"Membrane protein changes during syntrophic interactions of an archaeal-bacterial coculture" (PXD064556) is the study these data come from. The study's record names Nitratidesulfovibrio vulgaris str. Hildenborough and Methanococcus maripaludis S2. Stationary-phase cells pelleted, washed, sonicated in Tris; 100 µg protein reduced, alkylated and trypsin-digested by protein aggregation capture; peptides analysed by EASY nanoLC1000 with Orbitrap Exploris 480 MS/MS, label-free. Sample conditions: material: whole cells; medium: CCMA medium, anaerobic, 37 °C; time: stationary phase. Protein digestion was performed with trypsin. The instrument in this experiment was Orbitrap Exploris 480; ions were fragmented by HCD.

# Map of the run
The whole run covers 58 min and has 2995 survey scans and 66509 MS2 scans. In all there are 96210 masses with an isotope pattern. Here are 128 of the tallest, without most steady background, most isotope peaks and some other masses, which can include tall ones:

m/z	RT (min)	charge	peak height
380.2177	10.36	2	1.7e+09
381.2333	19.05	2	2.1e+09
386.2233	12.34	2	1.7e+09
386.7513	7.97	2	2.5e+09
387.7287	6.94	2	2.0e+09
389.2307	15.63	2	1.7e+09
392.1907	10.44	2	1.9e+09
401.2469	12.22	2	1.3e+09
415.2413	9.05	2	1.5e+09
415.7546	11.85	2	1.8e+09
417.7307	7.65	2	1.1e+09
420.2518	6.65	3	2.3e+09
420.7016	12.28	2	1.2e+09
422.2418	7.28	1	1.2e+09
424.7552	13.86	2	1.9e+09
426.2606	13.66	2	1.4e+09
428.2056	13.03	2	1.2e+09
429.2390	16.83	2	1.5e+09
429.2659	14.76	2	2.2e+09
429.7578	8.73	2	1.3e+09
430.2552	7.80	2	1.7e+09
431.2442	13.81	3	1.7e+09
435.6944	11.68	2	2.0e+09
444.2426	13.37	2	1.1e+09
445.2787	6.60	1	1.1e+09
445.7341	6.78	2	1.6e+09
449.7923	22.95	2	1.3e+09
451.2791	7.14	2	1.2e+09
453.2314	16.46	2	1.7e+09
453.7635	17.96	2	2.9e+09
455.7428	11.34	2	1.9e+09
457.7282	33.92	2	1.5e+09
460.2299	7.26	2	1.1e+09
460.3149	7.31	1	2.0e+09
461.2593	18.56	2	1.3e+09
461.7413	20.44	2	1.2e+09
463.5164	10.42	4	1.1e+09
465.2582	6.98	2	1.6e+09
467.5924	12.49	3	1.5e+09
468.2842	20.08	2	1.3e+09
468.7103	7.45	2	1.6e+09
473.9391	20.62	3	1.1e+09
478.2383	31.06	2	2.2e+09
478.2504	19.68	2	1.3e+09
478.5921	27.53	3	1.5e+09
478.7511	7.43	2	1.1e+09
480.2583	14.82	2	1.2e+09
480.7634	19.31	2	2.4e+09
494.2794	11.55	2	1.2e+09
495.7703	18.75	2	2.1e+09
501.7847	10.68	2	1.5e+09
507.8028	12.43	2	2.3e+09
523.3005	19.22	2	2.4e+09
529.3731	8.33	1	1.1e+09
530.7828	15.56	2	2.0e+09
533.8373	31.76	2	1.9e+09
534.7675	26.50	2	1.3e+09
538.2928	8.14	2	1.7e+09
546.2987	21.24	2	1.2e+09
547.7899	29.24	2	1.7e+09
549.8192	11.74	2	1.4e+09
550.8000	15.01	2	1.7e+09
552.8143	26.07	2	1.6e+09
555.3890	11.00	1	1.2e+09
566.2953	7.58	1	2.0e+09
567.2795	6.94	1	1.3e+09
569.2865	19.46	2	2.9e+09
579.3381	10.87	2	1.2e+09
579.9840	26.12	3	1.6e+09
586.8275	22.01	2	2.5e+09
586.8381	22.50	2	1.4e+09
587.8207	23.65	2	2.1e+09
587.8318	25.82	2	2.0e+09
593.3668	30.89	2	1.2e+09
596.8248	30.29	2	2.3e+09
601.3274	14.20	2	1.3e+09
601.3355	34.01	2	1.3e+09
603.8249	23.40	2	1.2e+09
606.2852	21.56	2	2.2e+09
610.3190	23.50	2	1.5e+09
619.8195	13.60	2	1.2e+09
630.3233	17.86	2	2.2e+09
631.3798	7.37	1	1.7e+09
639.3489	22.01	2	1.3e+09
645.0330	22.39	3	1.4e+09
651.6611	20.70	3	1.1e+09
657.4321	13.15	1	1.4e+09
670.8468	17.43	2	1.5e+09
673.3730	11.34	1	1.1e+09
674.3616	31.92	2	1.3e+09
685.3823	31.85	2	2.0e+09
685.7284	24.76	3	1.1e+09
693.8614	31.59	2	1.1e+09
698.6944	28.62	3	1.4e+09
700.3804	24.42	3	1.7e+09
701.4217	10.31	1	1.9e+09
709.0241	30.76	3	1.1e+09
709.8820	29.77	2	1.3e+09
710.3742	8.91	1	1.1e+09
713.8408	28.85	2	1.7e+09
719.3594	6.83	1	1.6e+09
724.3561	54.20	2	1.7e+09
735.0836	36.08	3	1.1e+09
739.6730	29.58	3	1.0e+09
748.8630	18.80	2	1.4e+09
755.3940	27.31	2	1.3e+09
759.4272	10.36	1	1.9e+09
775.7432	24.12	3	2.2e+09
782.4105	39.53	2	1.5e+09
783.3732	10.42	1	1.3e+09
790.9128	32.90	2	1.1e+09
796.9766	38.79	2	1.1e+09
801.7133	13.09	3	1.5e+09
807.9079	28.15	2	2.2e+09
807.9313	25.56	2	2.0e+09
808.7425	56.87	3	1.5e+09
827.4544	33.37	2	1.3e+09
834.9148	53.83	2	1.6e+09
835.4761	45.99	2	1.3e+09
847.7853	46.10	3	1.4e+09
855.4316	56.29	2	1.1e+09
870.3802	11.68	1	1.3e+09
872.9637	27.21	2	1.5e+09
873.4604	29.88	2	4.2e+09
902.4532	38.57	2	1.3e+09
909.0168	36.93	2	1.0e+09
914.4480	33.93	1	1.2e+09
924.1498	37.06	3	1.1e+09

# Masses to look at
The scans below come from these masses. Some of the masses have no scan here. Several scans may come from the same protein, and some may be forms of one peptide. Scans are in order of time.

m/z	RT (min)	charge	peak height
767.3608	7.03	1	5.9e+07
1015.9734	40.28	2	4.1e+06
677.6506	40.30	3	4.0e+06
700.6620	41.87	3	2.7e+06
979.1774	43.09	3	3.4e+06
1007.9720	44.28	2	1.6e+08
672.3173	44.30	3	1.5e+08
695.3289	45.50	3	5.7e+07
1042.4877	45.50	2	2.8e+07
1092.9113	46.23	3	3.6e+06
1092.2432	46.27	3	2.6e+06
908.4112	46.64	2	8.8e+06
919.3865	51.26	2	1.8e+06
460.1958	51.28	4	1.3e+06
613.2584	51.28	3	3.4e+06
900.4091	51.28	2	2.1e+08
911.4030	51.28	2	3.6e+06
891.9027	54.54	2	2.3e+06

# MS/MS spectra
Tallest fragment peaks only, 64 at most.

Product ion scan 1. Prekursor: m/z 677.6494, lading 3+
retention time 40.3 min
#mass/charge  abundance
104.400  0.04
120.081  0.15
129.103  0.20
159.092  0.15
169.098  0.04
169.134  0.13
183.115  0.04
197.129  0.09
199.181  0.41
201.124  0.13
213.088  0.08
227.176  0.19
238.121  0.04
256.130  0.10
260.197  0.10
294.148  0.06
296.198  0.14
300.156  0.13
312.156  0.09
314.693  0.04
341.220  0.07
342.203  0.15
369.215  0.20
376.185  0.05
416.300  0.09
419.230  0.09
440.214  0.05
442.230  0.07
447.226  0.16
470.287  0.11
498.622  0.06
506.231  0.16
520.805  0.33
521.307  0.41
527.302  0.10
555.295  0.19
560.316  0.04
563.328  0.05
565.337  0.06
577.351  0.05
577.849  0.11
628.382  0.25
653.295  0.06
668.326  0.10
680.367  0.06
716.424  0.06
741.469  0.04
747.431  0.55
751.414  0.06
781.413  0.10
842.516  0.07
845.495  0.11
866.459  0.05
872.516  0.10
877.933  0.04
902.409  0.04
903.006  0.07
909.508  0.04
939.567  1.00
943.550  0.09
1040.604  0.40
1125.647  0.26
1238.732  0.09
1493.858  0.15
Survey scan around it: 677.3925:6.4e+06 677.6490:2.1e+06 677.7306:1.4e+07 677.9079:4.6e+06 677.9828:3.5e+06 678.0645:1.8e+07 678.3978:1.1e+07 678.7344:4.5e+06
Matches: {"SKFYFNDFTDLFPDM(ox)K": "highly likely, 90%"}
Protein: Protein DsvD (dsvD, Q46582, Nitratidesulfovibrio vulgaris)
Peak identities: 120.081 [imm. F]; 129.103 [y1-H2O]; 294.148 [y2]; 442.230 [y4-CH4SO]; 506.231 [y4]; 653.295 [y5]; 902.409 [b7]
Apparently also in the isolation window: ILDPVPSALWPTIPDKLR, 3+, precursor 677.73. Ions: 227.176 [b2]; 342.203 [b3]; 416.300 [y3]; 628.382 [y5]; 939.567 [y8]; 1125.647 [y9]; 1238.732 [y10]

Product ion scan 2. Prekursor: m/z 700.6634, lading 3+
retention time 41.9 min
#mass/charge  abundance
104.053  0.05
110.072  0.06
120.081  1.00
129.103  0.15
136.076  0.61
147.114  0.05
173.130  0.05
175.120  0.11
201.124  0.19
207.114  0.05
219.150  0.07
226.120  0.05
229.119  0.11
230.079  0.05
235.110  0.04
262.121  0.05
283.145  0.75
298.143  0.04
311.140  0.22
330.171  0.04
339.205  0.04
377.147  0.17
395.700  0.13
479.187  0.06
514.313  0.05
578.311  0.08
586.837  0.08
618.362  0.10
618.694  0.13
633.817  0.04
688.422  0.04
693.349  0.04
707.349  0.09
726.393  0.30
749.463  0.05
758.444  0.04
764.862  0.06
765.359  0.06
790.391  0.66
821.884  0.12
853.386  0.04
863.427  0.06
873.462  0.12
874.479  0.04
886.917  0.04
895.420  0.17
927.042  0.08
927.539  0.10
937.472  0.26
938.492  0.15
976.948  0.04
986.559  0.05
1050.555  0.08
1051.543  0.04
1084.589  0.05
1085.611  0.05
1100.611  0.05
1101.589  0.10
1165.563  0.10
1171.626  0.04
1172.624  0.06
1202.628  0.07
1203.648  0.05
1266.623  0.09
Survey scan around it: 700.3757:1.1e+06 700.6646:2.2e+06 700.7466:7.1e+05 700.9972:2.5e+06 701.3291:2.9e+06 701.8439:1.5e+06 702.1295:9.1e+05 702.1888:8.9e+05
Matches: {"FYFNDFTDLFPDM(ox)KQR": "almost certain, 99%"}
Protein: Protein DsvD (dsvD, Q46582, Nitratidesulfovibrio vulgaris)
Peak identities: 104.053 [imm. M]; 120.081 [imm. F]; 136.076 [imm. Y]; 175.120 [y1]; 201.124 [int(DL-CO)]; 229.119 [int(DL)]; 230.079 [int(ND)]; 262.121 [int(FN)]; 283.145 [a2]; 311.140 [b2]; 330.171 [int(TDL)]; 377.147 [int(FND)]; 395.700 [y6++]; 514.313 [y4-CH4SO]; 578.311 [y4]; 633.817 [y10++]; 707.349 [y11++]; 726.393 [y6-CH4SO]; 764.862 [y12++]; 765.359 [y12++ iso1]; 790.391 [y6]; 821.884 [y13++]; 873.462 [y7-CH4SO]; 895.420 [y14++]; 976.948 [y15++]; 1165.563 [y9]; 1202.628 [y10-CH4SO]; 1266.623 [y10]

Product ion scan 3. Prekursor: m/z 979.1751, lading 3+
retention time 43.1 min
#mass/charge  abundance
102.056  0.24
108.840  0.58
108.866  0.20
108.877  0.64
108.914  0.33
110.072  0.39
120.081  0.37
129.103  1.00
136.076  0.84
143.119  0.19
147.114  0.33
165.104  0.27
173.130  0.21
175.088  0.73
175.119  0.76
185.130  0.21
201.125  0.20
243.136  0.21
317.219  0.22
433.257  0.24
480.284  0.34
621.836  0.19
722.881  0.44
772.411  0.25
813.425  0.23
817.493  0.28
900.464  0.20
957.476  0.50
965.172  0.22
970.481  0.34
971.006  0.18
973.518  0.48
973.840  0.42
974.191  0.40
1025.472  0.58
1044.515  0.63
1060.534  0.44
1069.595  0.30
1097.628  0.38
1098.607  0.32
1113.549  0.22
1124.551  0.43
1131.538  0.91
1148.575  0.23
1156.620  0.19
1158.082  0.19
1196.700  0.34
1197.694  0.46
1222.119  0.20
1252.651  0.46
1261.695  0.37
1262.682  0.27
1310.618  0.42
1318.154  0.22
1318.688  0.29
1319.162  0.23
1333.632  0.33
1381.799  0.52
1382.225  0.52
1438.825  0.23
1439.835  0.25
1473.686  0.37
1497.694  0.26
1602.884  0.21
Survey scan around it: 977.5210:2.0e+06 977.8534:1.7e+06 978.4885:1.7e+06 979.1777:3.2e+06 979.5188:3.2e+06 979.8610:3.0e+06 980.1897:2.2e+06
Matches: {"KILTALVNDEVLEYW(ox)SSGSTTMYGLK as its M+1 isotope": "highly likely, 90%"}
Protein: Protein DsvD (dsvD, Q46582, Nitratidesulfovibrio vulgaris)
Peak identities: 102.056 [imm. E]; 129.103 [y1-H2O]; 136.076 [imm. Y]; 147.114 [y1]; 317.219 [y3]; 480.284 [y4]; 813.425 [y7]; 900.464 [y8]; 957.476 [y9]; 1044.515 [y10]; 1097.628 [b10]; 1113.549 [y11-H2O]; 1131.538 [y11]; 1196.700 [b11]; 1197.694 [b11 iso1]; 1333.632 [y12]; 1438.825 [b13]; 1439.835 [b13 iso1]

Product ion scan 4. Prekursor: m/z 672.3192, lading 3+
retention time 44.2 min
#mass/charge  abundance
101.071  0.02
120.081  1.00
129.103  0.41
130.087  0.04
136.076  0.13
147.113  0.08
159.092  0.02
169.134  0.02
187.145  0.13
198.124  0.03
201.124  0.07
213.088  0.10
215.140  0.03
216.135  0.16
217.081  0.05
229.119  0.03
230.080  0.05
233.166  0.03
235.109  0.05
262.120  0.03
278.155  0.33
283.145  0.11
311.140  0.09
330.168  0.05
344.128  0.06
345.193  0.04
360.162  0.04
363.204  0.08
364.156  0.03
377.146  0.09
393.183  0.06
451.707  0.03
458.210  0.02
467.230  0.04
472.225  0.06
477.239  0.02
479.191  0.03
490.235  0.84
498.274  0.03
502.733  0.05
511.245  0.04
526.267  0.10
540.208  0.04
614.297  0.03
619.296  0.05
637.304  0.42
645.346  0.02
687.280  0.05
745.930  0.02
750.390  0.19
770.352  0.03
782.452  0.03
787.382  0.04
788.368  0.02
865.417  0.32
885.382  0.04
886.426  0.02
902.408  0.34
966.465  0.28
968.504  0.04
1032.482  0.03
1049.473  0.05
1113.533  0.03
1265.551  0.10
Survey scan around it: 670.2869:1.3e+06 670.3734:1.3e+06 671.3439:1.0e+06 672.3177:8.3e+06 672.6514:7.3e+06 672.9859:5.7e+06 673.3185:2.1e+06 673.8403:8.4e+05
Relative to scan 1, the neutral mass is about 15.99 Da lighter. Recurring here: scan 1's b7. Moved by the same mass: that scan's y2 to 278.155, y4 to 490.235, y5 to 637.304.
Matches: {"SKFYFNDFTDLFPDMK": "almost certain, 99%"}
Protein: Protein DsvD (dsvD, Q46582, Nitratidesulfovibrio vulgaris)
Peak identities: 120.081 [imm. F]; 129.103 [y1-H2O]; 130.087 [y1-NH3]; 136.076 [imm. Y]; 147.113 [y1]; 198.124 [b2-H2O]; 201.124 [int(DL-CO)]; 213.088 [int(PD)]; 216.135 [b2]; 217.081 [int(TD)]; 229.119 [int(DL)]; 230.080 [int(ND)]; 262.120 [int(FN)]; 278.155 [y2]; 283.145 [int(FY-CO)]; 311.140 [int(FY)]; 330.168 [int(TDL)]; 344.128 [int(PDM)]; 345.193 [b3-H2O]; 363.204 [b3]; 377.146 [int(FND)]; 393.183 [y3]; 451.707 [b7++]; 458.210 [int(FYF)]; 472.225 [y4-H2O]; 477.239 [int(FTDL)]; 490.235 [y4]; 498.274 [a4]; 526.267 [b4]; 540.208 [int(YFND)]; 619.296 [y5-H2O]; 637.304 [y5]; 750.390 [y6]; 770.352 [b6-NH3]; 787.382 [b6]; 865.417 [y7]; 885.382 [b7-NH3]; 902.408 [b7]; 966.465 [y8]; 1049.473 [b8]; 1113.533 [y9]; 1265.551 [b10]

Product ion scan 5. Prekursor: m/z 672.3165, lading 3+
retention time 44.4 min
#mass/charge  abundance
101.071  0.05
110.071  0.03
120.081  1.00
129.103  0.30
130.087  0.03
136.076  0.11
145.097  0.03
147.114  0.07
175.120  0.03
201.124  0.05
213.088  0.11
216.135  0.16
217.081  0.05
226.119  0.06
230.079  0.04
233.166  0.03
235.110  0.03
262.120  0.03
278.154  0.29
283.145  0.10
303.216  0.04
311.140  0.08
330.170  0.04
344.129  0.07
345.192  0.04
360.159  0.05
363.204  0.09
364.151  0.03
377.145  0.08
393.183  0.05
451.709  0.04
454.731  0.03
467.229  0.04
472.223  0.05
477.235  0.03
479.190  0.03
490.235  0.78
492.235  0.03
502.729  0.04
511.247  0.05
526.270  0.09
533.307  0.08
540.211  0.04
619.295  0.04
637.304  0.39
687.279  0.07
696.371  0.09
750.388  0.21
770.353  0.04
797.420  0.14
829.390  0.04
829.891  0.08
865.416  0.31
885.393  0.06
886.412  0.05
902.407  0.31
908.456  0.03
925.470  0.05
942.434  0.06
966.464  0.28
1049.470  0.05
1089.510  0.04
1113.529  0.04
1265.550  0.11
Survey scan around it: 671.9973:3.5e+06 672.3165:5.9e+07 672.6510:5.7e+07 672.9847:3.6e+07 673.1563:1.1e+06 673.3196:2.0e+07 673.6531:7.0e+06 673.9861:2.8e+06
The same precursor as scan 4 and at about the same time. Shared peaks include that scan's y2, y3, y4, y5, y6, y7, y8 and y9.
Matches: {"SKFYFNDFTDLFPDMK": "almost certain, 99%"}
Protein: Protein DsvD (dsvD, Q46582, Nitratidesulfovibrio vulgaris)
Peak identities: 120.081 [imm. F]; 129.103 [y1-H2O]; 130.087 [y1-NH3]; 136.076 [imm. Y]; 147.114 [y1]; 213.088 [int(PD)]; 216.135 [b2]; 217.081 [int(TD)]; 230.079 [int(ND)]; 262.120 [int(FN)]; 278.154 [y2]; 283.145 [int(FY-CO)]; 311.140 [int(FY)]; 344.129 [int(PDM)]; 345.192 [b3-H2O]; 360.159 [int(FPD)]; 363.204 [b3]; 364.151 [int(DFT)]; 377.145 [int(FND)]; 393.183 [y3]; 451.709 [b7++]; 472.223 [y4-H2O]; 477.235 [int(FTDL)]; 490.235 [y4]; 526.270 [b4]; 540.211 [int(YFND)]; 619.295 [y5-H2O]; 637.304 [y5]; 750.388 [y6]; 770.353 [b6-NH3]; 865.416 [y7]; 902.407 [b7]; 966.464 [y8]; 1049.470 [b8]; 1113.529 [y9]; 1265.550 [b10]

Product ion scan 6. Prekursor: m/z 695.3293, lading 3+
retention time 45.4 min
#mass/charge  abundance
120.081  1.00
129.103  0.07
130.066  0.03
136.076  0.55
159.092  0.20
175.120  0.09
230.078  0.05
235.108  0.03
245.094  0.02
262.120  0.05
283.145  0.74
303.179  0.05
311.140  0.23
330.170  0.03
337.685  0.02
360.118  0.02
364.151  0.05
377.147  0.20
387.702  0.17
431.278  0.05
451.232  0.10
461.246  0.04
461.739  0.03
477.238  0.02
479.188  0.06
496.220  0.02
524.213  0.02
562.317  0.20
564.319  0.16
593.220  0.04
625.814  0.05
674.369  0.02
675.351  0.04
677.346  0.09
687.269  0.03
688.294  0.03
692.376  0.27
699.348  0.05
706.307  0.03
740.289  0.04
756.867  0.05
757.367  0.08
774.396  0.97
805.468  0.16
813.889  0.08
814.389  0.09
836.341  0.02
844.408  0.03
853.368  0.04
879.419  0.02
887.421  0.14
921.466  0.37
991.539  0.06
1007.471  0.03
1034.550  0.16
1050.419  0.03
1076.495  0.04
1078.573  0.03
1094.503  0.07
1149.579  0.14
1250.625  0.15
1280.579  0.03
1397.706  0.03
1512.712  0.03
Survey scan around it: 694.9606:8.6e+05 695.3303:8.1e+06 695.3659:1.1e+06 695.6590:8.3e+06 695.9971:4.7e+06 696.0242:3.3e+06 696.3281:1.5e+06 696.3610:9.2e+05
Compared with scan 2, the neutral mass is about 16.00 Da lighter. The peaks in common include that scan's b2 and y1. Shifted by that mass, divided by the ion's charge: that scan's y4 to 562.317, y6 to 774.396, y6++ to 387.702, y9 to 1149.579, y10 to 1250.625.
Matches: {"FYFNDFTDLFPDMKQR": "almost certain, 99%"}
Protein: Protein DsvD (dsvD, Q46582, Nitratidesulfovibrio vulgaris)
Peak identities: 120.081 [imm. F]; 136.076 [imm. Y]; 175.120 [y1]; 230.078 [int(ND)]; 262.120 [int(FN)]; 283.145 [a2]; 303.179 [y2]; 311.140 [b2]; 330.170 [y5-H2O++]; 364.151 [int(DFT)]; 377.147 [int(FND)]; 387.702 [y6++]; 431.278 [y3]; 477.238 [int(FTDL)]; 524.213 [int(FNDF)]; 562.317 [y4]; 625.814 [y10++]; 677.346 [y5]; 699.348 [y11++]; 756.867 [y12++]; 757.367 [y6-NH3]; 774.396 [y6]; 813.889 [y13++]; 814.389 [y13++ iso1]; 887.421 [y14++]; 921.466 [y7]; 1034.550 [y8]; 1050.419 [b8]; 1149.579 [y9]; 1250.625 [y10]; 1397.706 [y11]; 1512.712 [y12]
Apparently also in the isolation window: VDDGKITDYSWLQIFER, 3+, precursor 695.69. Ions: 451.232 [y3]; 564.319 [y4]; 692.376 [y5]; 844.408 [b8]; 991.539 [y7]; 1007.471 [b9]; 1078.573 [y8]; 1094.503 [b10]; 1280.579 [b11]

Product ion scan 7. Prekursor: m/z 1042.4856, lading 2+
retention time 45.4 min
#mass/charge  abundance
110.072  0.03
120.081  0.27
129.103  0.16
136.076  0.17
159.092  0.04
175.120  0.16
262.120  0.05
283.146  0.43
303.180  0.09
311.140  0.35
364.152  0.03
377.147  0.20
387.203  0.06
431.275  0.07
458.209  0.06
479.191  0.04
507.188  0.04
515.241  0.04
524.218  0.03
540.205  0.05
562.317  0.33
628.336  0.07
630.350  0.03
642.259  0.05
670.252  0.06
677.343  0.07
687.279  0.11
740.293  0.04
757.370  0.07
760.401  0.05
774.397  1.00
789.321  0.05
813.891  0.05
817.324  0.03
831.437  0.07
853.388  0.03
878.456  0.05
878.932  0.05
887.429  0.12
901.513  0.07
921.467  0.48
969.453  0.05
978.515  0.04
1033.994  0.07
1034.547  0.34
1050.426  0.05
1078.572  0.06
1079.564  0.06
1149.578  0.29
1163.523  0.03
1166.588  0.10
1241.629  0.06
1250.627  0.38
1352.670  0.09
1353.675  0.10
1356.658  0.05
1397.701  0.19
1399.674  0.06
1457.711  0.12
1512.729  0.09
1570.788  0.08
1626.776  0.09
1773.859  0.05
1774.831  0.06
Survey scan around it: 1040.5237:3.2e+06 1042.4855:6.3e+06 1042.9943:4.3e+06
Same neutral mass as scan 6, at another charge and at about the same time. The peaks in common include scan 6's y7, y8, y9, y10, y11, y12, y13++ and y14++.
Matches: {"FYFNDFTDLFPDMKQR": "almost certain, 99%"}
Protein: Protein DsvD (dsvD, Q46582, Nitratidesulfovibrio vulgaris)
Peak identities: 120.081 [imm. F]; 136.076 [imm. Y]; 175.120 [y1]; 262.120 [int(FN)]; 283.146 [a2]; 303.180 [y2]; 311.140 [b2]; 364.152 [int(DFT)]; 377.147 [int(FND)]; 431.275 [y3]; 458.209 [b3]; 524.218 [int(FNDF)]; 562.317 [y4]; 670.252 [b5-NH3]; 677.343 [y5]; 687.279 [b5]; 757.370 [y6-NH3]; 774.397 [y6]; 813.891 [y13++]; 817.324 [b6-NH3]; 887.429 [y14++]; 921.467 [y7]; 1034.547 [y8]; 1050.426 [b8]; 1149.578 [y9]; 1163.523 [b9]; 1250.627 [y10]; 1397.701 [y11]; 1512.729 [y12]; 1626.776 [y13]; 1773.859 [y14]
Apparently also in the isolation window: KTVSDVTGISEEQLATLWSTFASTGKPDR, 3+, precursor 1042.21. Ions: 387.203 [y3]; 630.350 [b6]; 760.401 [y7]; 831.437 [y8]; 1166.588 [y11]; 1352.670 [y12]

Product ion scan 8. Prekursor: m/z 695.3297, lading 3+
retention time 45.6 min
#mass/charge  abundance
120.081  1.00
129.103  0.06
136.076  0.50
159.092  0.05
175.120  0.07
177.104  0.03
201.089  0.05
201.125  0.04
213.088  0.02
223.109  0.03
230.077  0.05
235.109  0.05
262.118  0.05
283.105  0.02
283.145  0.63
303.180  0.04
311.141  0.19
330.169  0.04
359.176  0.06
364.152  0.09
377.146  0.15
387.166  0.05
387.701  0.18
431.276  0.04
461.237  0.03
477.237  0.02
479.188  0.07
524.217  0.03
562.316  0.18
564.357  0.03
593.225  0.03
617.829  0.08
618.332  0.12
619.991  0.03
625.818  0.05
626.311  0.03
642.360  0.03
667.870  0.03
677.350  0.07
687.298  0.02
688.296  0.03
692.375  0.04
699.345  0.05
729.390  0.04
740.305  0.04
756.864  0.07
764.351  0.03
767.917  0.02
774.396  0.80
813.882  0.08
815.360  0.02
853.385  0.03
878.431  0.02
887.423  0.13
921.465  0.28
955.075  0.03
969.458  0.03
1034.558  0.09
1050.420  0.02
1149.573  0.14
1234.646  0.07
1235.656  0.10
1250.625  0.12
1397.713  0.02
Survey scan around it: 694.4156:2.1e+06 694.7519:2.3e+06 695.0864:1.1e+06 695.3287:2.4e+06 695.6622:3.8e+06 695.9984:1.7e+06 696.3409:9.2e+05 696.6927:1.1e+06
The same precursor as scan 6 and at about the same time. Shared peaks include scan 6's y9, y10, y10++, y11, y11++, y12++, y13++ and y14++.
Matches: {"FYFNDFTDLFPDMKQR": "almost certain, 99%"}
Protein: Protein DsvD (dsvD, Q46582, Nitratidesulfovibrio vulgaris)
Peak identities: 120.081 [imm. F]; 136.076 [imm. Y]; 175.120 [y1]; 213.088 [int(PD)]; 230.077 [int(ND)]; 262.118 [int(FN)]; 283.145 [a2]; 303.180 [y2]; 311.141 [b2]; 330.169 [y5-H2O++]; 364.152 [int(DFT)]; 377.146 [int(FND)]; 387.701 [y6++]; 431.276 [y3]; 461.237 [y7++]; 477.237 [int(FTDL)]; 524.217 [int(FNDF)]; 562.316 [y4]; 625.818 [y10++]; 677.350 [y5]; 699.345 [y11++]; 756.864 [y12++]; 774.396 [y6]; 813.882 [y13++]; 887.423 [y14++]; 921.465 [y7]; 1034.558 [y8]; 1050.420 [b8]; 1149.573 [y9]; 1250.625 [y10]; 1397.713 [y11]

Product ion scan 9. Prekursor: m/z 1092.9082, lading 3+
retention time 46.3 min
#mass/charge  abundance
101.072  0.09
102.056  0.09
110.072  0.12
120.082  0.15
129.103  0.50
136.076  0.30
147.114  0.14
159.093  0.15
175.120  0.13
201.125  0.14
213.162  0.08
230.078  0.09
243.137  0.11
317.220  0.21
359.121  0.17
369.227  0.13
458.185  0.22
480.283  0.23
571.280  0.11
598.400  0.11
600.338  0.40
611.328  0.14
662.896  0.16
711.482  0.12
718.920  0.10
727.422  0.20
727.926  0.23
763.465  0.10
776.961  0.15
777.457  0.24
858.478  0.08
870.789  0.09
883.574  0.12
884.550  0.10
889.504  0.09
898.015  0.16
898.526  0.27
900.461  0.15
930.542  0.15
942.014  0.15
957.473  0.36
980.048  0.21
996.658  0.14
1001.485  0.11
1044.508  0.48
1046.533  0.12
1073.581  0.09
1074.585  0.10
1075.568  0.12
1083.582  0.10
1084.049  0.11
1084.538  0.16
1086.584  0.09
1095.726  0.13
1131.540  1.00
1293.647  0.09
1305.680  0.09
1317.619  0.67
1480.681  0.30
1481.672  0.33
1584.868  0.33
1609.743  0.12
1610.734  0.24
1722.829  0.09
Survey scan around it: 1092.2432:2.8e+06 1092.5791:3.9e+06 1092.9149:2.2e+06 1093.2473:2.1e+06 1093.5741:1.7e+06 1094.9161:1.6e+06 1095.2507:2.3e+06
Matches: {"EVKKILTALVNDEVLEYWSSGSTTMYGLK as its M+2 isotope": "highly likely, 95%"}
Protein: Protein DsvD (dsvD, Q46582, Nitratidesulfovibrio vulgaris)
Peak identities: 102.056 [a1]; 129.103 [y1-H2O]; 136.076 [imm. Y]; 147.114 [y1]; 159.093 [imm. W]; 201.125 [a2]; 213.162 [int(LV)]; 230.078 [int(ND)]; 243.137 [int(LE)]; 317.220 [y3]; 359.121 [int(NDE)]; 480.283 [y4]; 598.400 [b5]; 611.328 [y5]; 662.896 [b12++]; 711.482 [b6]; 718.920 [b13-NH3++]; 727.422 [b13++]; 727.926 [b13++ iso1]; 776.961 [b14++]; 777.457 [b14++ iso1]; 883.574 [b8]; 889.504 [b16-NH3++]; 898.015 [b16++]; 900.461 [y8]; 957.473 [y9]; 996.658 [b9]; 1044.508 [y10]; 1086.584 [prec-NH3+++]; 1095.726 [b10]; 1131.540 [y11]; 1317.619 [y12]; 1480.681 [y13]; 1481.672 [y13 iso1]; 1609.743 [y14]; 1610.734 [y14 iso1]; 1722.829 [y15]

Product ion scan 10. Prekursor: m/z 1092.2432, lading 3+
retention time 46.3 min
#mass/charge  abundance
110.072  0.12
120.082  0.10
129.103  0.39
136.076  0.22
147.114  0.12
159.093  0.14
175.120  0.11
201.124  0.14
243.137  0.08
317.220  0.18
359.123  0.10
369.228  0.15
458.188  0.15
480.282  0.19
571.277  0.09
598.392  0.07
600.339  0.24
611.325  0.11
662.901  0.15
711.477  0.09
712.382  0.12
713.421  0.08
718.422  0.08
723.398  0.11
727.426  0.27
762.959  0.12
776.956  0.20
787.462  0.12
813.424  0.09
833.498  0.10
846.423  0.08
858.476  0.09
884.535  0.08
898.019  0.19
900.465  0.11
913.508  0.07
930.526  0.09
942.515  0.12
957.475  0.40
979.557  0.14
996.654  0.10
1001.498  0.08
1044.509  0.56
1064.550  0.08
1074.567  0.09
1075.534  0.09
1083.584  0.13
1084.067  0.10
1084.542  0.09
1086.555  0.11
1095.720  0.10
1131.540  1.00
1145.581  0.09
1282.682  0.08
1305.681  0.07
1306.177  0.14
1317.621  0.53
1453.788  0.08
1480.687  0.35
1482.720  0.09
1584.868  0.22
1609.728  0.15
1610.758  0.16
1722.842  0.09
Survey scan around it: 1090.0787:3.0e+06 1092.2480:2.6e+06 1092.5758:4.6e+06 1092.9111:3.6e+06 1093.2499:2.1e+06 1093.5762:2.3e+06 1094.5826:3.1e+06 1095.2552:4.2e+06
Matches: {"EVKKILTALVNDEVLEYWSSGSTTMYGLK": "almost certain, 99%"}
Protein: Protein DsvD (dsvD, Q46582, Nitratidesulfovibrio vulgaris)
Peak identities: 129.103 [y1-H2O]; 136.076 [imm. Y]; 147.114 [y1]; 159.093 [imm. W]; 201.124 [a2]; 243.137 [int(LE)]; 317.220 [y3]; 359.123 [int(NDE)]; 458.188 [int(VNDE)]; 480.282 [y4]; 598.392 [b5]; 611.325 [y5]; 662.901 [b12++]; 711.477 [b6]; 712.382 [y6]; 718.422 [b13-H2O++]; 727.426 [b13++]; 776.956 [b14++]; 813.424 [y7]; 833.498 [b15++]; 898.019 [b16++]; 900.465 [y8]; 957.475 [y9]; 979.557 [b17++]; 996.654 [b9]; 1044.509 [y10]; 1086.555 [prec-NH3+++]; 1095.720 [b10]; 1131.540 [y11]; 1317.621 [y12]; 1480.687 [y13]; 1609.728 [y14]

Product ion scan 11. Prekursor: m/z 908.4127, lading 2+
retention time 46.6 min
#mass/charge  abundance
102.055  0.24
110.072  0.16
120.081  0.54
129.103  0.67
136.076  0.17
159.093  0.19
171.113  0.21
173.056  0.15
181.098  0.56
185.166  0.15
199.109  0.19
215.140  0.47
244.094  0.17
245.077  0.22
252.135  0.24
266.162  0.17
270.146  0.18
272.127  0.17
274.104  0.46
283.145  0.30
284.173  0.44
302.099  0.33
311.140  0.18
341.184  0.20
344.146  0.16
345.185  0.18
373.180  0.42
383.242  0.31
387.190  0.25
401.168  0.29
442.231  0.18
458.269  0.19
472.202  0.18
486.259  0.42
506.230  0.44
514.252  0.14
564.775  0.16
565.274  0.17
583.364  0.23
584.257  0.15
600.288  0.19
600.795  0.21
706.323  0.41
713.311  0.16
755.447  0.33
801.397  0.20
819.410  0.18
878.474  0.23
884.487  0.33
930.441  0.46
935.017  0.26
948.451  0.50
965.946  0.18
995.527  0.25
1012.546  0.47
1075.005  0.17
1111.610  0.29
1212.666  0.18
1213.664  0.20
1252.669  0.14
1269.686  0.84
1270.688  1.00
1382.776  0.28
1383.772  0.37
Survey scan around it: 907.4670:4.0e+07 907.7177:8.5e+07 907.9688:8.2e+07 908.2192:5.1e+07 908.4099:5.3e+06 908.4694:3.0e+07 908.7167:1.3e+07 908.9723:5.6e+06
Against scan 2, the neutral mass is about 284.16 Da lighter. Shared peaks include that scan's b2. Moved by the same mass, divided by the ion's charge: that scan's y6 to 506.230 (y4 here), y11++ to 565.274 (y9++ here).
Matches: {"FYFNDFTDLFPDM(ox)K": "about even, 60%"}
Protein: Protein DsvD (dsvD, Q46582, Nitratidesulfovibrio vulgaris), if the peptide is right
Peak identities: 120.081 [imm. F]; 129.103 [y1-H2O]; 136.076 [imm. Y]; 283.145 [a2]; 311.140 [b2]; 442.231 [y4-CH4SO]; 506.230 [y4]; 565.274 [y9++]
Apparently also in the isolation window: EIKWDFEPTAAAGDEVITGDVIGTVQETASIVHK, 4+, precursor 907.47. Ions: 284.173 [y2]; 383.242 [y3]; 884.487 [y8]; 948.451 [b7]; 1012.546 [y9]; 1111.610 [y10]; 1212.666 [y11]; 1269.686 [y12]

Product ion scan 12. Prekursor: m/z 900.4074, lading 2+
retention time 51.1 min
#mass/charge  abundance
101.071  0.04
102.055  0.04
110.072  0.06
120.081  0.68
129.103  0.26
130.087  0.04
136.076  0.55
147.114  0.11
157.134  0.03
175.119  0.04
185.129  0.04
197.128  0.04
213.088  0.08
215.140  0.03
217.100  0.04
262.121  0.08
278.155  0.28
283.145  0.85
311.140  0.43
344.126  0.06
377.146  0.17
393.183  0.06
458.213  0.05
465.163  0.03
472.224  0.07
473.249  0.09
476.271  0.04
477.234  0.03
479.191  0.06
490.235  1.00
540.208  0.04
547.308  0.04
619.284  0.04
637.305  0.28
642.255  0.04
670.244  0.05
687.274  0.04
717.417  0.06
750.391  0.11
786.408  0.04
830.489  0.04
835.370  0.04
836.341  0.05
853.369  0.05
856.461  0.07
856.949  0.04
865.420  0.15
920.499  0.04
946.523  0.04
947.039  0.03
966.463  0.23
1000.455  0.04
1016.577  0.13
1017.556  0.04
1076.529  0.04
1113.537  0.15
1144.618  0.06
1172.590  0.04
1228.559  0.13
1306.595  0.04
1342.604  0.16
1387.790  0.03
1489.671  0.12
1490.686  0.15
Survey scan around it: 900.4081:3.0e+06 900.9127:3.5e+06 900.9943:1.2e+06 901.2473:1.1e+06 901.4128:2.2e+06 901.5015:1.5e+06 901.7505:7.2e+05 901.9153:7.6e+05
Compared with scan 5, the neutral mass is about 215.13 Da lighter. The peaks in common include that scan's y2, y3, y4, y5, y6, y7, y8 and y9. Moved by the same mass: that scan's b4 to 311.140 (b2 here), b7 to 687.274 (b5 here).
Matches: {"FYFNDFTDLFPDMK": "almost certain, 99%"}
Protein: Protein DsvD (dsvD, Q46582, Nitratidesulfovibrio vulgaris)
Peak identities: 120.081 [imm. F]; 129.103 [y1-H2O]; 130.087 [y1-NH3]; 136.076 [imm. Y]; 147.114 [y1]; 213.088 [int(PD)]; 262.121 [int(FN)]; 278.155 [y2]; 283.145 [a2]; 311.140 [b2]; 377.146 [int(FND)]; 393.183 [y3]; 458.213 [b3]; 472.224 [y4-H2O]; 477.234 [int(FTDL)]; 490.235 [y4]; 540.208 [int(YFND)]; 637.305 [y5]; 687.274 [b5]; 750.391 [y6]; 865.420 [y7]; 966.463 [y8]; 1113.537 [y9]; 1228.559 [y10]; 1342.604 [y11]; 1489.671 [y12]; 1490.686 [y12 iso1]

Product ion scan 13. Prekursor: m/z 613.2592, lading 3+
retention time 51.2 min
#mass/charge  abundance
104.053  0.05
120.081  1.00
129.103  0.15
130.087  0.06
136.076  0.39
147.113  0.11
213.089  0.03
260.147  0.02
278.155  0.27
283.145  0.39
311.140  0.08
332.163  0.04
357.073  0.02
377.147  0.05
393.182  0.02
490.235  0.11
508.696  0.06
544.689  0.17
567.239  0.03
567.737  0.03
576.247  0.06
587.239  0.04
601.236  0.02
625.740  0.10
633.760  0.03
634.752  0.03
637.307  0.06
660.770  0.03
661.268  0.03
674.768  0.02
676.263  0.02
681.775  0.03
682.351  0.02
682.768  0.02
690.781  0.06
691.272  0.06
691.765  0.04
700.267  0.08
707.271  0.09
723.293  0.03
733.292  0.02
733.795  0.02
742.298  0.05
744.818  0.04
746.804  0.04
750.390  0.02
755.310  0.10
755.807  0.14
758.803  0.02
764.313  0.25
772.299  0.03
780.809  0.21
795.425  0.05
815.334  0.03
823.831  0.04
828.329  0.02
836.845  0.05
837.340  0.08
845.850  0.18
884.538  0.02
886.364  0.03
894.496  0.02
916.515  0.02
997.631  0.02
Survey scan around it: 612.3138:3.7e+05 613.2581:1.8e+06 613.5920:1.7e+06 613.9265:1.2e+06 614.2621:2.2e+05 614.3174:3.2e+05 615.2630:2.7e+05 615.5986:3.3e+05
Against scan 12, the neutral mass is about 37.96 Da heavier. Recurring here: that scan's b2, y1, y2, y3, y4, y5 and y6.
Matches: {"FYFNDFTDLFPDMK with a potassium ion in place of a proton (+37.956 Da) (unlocalised)": "highly likely, 90%"}
Protein: Protein DsvD (dsvD, Q46582, Nitratidesulfovibrio vulgaris)
Peak identities: 104.053 [imm. M]; 120.081 [imm. F]; 129.103 [y1-H2O]; 130.087 [y1-NH3]; 136.076 [imm. Y]; 147.113 [y1]; 213.089 [int(PD)]; 278.155 [y2]; 283.145 [a2]; 311.140 [b2]; 377.147 [int(FND)]; 393.182 [y3]; 490.235 [y4]; 567.239 [y9-H2O++]; 567.737 [y9-NH3++]; 576.247 [y9++]; 633.760 [y10++]; 637.307 [y5]; 681.775 [y11-H2O++]; 690.781 [y11++]; 750.390 [y6]; 755.310 [y12-H2O++]; 755.807 [y12-NH3++]; 764.313 [y12++]; 836.845 [y13-H2O++]; 837.340 [y13-NH3++]; 845.850 [y13++]

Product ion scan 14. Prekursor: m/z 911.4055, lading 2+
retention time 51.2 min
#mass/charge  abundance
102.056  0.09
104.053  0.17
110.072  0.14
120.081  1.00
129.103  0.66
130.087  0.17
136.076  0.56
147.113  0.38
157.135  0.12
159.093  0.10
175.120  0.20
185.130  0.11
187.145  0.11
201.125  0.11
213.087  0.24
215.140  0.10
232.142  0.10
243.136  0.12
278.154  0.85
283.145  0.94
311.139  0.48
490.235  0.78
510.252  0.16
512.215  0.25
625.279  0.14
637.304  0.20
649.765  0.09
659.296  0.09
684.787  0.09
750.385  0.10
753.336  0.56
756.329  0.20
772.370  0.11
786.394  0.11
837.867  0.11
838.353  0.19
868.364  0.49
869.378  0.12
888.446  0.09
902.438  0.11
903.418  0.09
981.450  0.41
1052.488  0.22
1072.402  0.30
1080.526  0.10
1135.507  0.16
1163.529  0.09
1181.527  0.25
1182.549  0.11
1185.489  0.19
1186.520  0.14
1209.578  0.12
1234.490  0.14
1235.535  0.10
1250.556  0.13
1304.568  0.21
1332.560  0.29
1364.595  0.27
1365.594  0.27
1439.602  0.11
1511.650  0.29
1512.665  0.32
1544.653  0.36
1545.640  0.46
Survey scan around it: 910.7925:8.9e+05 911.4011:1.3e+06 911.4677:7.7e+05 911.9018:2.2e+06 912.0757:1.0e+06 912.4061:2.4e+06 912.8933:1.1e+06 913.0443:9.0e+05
Relative to scan 12, this peptide measures about 22.00 Da heavier. The peaks in common include that scan's b2, y1, y2, y4, y5 and y6. Moved by the same mass: that scan's y10 to 1250.556, y11 to 1364.595, y12 to 1511.650.
Matches: {"FYFNDFTDLFPDMK and a sodium ion in place of a proton (+21.982 Da), position not fixed by the fragments": "highly likely, 90%"}
Protein: Protein DsvD (dsvD, Q46582, Nitratidesulfovibrio vulgaris)
Peak identities: 104.053 [imm. M]; 120.081 [imm. F]; 129.103 [y1-H2O]; 130.087 [y1-NH3]; 136.076 [imm. Y]; 147.113 [y1]; 213.087 [int(PD)]; 278.154 [y2]; 283.145 [a2]; 311.139 [b2]; 490.235 [y4]; 637.304 [y5]; 750.385 [y6]; 756.329 [y12++]; 837.867 [y13++]; 869.378 [y7-H2O]; 1072.402 [b8]; 1135.507 [y9]; 1185.489 [b9]; 1250.556 [y10]; 1304.568 [a10]; 1332.560 [b10]; 1364.595 [y11]; 1365.594 [y11 iso1]; 1511.650 [y12]; 1512.665 [y12 iso1]; 1544.653 [b12]

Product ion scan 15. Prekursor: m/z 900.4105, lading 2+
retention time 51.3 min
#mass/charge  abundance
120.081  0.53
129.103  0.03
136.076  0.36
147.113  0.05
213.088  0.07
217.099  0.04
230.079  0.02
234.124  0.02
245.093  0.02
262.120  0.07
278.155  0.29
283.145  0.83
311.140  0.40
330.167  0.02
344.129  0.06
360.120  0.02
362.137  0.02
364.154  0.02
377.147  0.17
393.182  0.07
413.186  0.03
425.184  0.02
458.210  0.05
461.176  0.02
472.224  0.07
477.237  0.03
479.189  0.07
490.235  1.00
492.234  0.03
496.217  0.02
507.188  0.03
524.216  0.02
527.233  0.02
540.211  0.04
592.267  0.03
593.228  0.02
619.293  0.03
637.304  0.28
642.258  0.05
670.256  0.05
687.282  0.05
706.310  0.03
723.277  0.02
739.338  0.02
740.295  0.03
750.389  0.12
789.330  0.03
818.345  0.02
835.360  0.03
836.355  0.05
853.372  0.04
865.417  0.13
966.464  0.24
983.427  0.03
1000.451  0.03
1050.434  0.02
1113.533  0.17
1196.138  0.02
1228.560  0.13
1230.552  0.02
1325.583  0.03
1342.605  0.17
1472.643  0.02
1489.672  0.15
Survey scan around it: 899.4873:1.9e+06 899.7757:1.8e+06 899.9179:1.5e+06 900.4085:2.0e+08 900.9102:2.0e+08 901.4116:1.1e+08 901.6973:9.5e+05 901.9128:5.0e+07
Same precursor as scan 12 and at about the same time. Recurring here: scan 12's y5, y6, y7, y8, y9, y10, y11 and y12.
Matches: {"FYFNDFTDLFPDMK": "almost certain, 99%"}
Protein: Protein DsvD (dsvD, Q46582, Nitratidesulfovibrio vulgaris)
Peak identities: 120.081 [imm. F]; 129.103 [y1-H2O]; 136.076 [imm. Y]; 147.113 [y1]; 213.088 [int(PD)]; 230.079 [int(ND)]; 234.124 [int(FN-CO)]; 262.120 [int(FN)]; 278.155 [y2]; 283.145 [a2]; 311.140 [b2]; 330.167 [int(TDL)]; 344.129 [int(PDM)]; 364.154 [int(DFT)]; 377.147 [int(FND)]; 393.182 [y3]; 425.184 [int(YFN)]; 458.210 [b3]; 472.224 [y4-H2O]; 477.237 [int(FTDL)]; 490.235 [y4]; 524.216 [int(FNDF)]; 540.211 [int(YFND)]; 619.293 [y5-H2O]; 637.304 [y5]; 670.256 [b5-NH3]; 687.282 [b5]; 750.389 [y6]; 865.417 [y7]; 966.464 [y8]; 1050.434 [b8]; 1113.533 [y9]; 1228.560 [y10]; 1325.583 [y11-NH3]; 1342.605 [y11]; 1472.643 [y12-NH3]; 1489.672 [y12]

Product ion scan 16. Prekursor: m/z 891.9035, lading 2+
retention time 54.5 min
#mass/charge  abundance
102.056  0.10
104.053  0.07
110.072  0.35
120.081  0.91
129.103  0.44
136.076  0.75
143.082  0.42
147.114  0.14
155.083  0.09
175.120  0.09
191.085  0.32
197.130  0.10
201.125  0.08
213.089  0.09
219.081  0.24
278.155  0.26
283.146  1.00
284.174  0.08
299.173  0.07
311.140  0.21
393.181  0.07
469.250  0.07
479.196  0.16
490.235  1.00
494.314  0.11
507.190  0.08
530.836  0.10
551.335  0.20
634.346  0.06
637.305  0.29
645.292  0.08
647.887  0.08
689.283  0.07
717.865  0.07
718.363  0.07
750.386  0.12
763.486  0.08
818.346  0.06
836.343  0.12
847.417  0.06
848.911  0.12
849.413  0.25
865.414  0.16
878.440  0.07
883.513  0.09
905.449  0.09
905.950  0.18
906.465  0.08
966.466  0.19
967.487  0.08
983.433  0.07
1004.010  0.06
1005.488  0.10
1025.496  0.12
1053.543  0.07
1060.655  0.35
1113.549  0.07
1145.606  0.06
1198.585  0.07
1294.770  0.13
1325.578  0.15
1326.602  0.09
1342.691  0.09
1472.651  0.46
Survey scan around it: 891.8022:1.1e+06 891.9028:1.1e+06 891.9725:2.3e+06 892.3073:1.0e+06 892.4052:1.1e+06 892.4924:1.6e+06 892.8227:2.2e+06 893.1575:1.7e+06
Matches: {"FYFN(-nh3)DFTDLFPDMK": "about even, 40%"}
Protein: Protein DsvD (dsvD, Q46582, Nitratidesulfovibrio vulgaris), if the peptide is right
Peak identities: 104.053 [imm. M]; 120.081 [imm. F]; 129.103 [y1-H2O]; 136.076 [imm. Y]; 147.114 [y1]; 213.089 [int(PD)]; 278.155 [y2]; 283.146 [a2]; 311.140 [b2]; 393.181 [y3]; 490.235 [y4]; 507.190 [int(FN(-nh3)DF)]; 637.305 [y5]; 750.386 [y6]; 847.417 [y7-H2O]; 865.414 [y7]; 966.466 [y8]; 1113.549 [y9]; 1325.578 [y11]; 1472.651 [y12]

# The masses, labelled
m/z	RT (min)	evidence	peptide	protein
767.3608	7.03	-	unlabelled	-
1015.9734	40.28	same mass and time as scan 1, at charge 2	SKFYFNDFTDLFPDM(ox)K	dsvD
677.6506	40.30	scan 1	SKFYFNDFTDLFPDM(ox)K	dsvD
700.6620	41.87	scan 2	FYFNDFTDLFPDM(ox)KQR	dsvD
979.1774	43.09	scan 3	KILTALVNDEVLEYW(ox)SSGSTTMYGLK as its M+1 isotope	dsvD
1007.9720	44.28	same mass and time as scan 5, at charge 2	SKFYFNDFTDLFPDMK	dsvD
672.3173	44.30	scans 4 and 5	SKFYFNDFTDLFPDMK	dsvD
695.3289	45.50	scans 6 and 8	FYFNDFTDLFPDMKQR	dsvD
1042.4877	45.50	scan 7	FYFNDFTDLFPDMKQR	dsvD
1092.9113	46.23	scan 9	EVKKILTALVNDEVLEYWSSGSTTMYGLK as its M+2 isotope	dsvD
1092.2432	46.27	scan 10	EVKKILTALVNDEVLEYWSSGSTTMYGLK	dsvD
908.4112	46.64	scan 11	FYFNDFTDLFPDM(ox)K (uncertain)	dsvD, if the peptide is right
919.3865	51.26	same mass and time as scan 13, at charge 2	FYFNDFTDLFPDMK plus a potassium ion in place of a proton (+37.956 Da), site not determined	dsvD
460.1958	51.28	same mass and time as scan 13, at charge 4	FYFNDFTDLFPDMK + a potassium ion in place of a proton (+37.956 Da) (site open)	dsvD
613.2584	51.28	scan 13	FYFNDFTDLFPDMK plus a potassium ion in place of a proton (+37.956 Da), site not determined	dsvD
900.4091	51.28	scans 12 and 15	FYFNDFTDLFPDMK	dsvD
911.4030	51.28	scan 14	FYFNDFTDLFPDMK with a sodium ion in place of a proton (+21.982 Da) (unlocalised)	dsvD
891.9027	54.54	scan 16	FYFN(-nh3)DFTDLFPDMK (only a guess)	dsvD, if the peptide is right

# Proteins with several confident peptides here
- Scans 1, 2, 3, 4, 5, 6, 7, 8, 9, 10, 12, 13, 14 and 15: 5 peptides of Protein DsvD (dsvD, Q46582, Nitratidesulfovibrio vulgaris). These scans cover residues 20-66 of its 78 residues. Scans 11 and 16 may belong here too.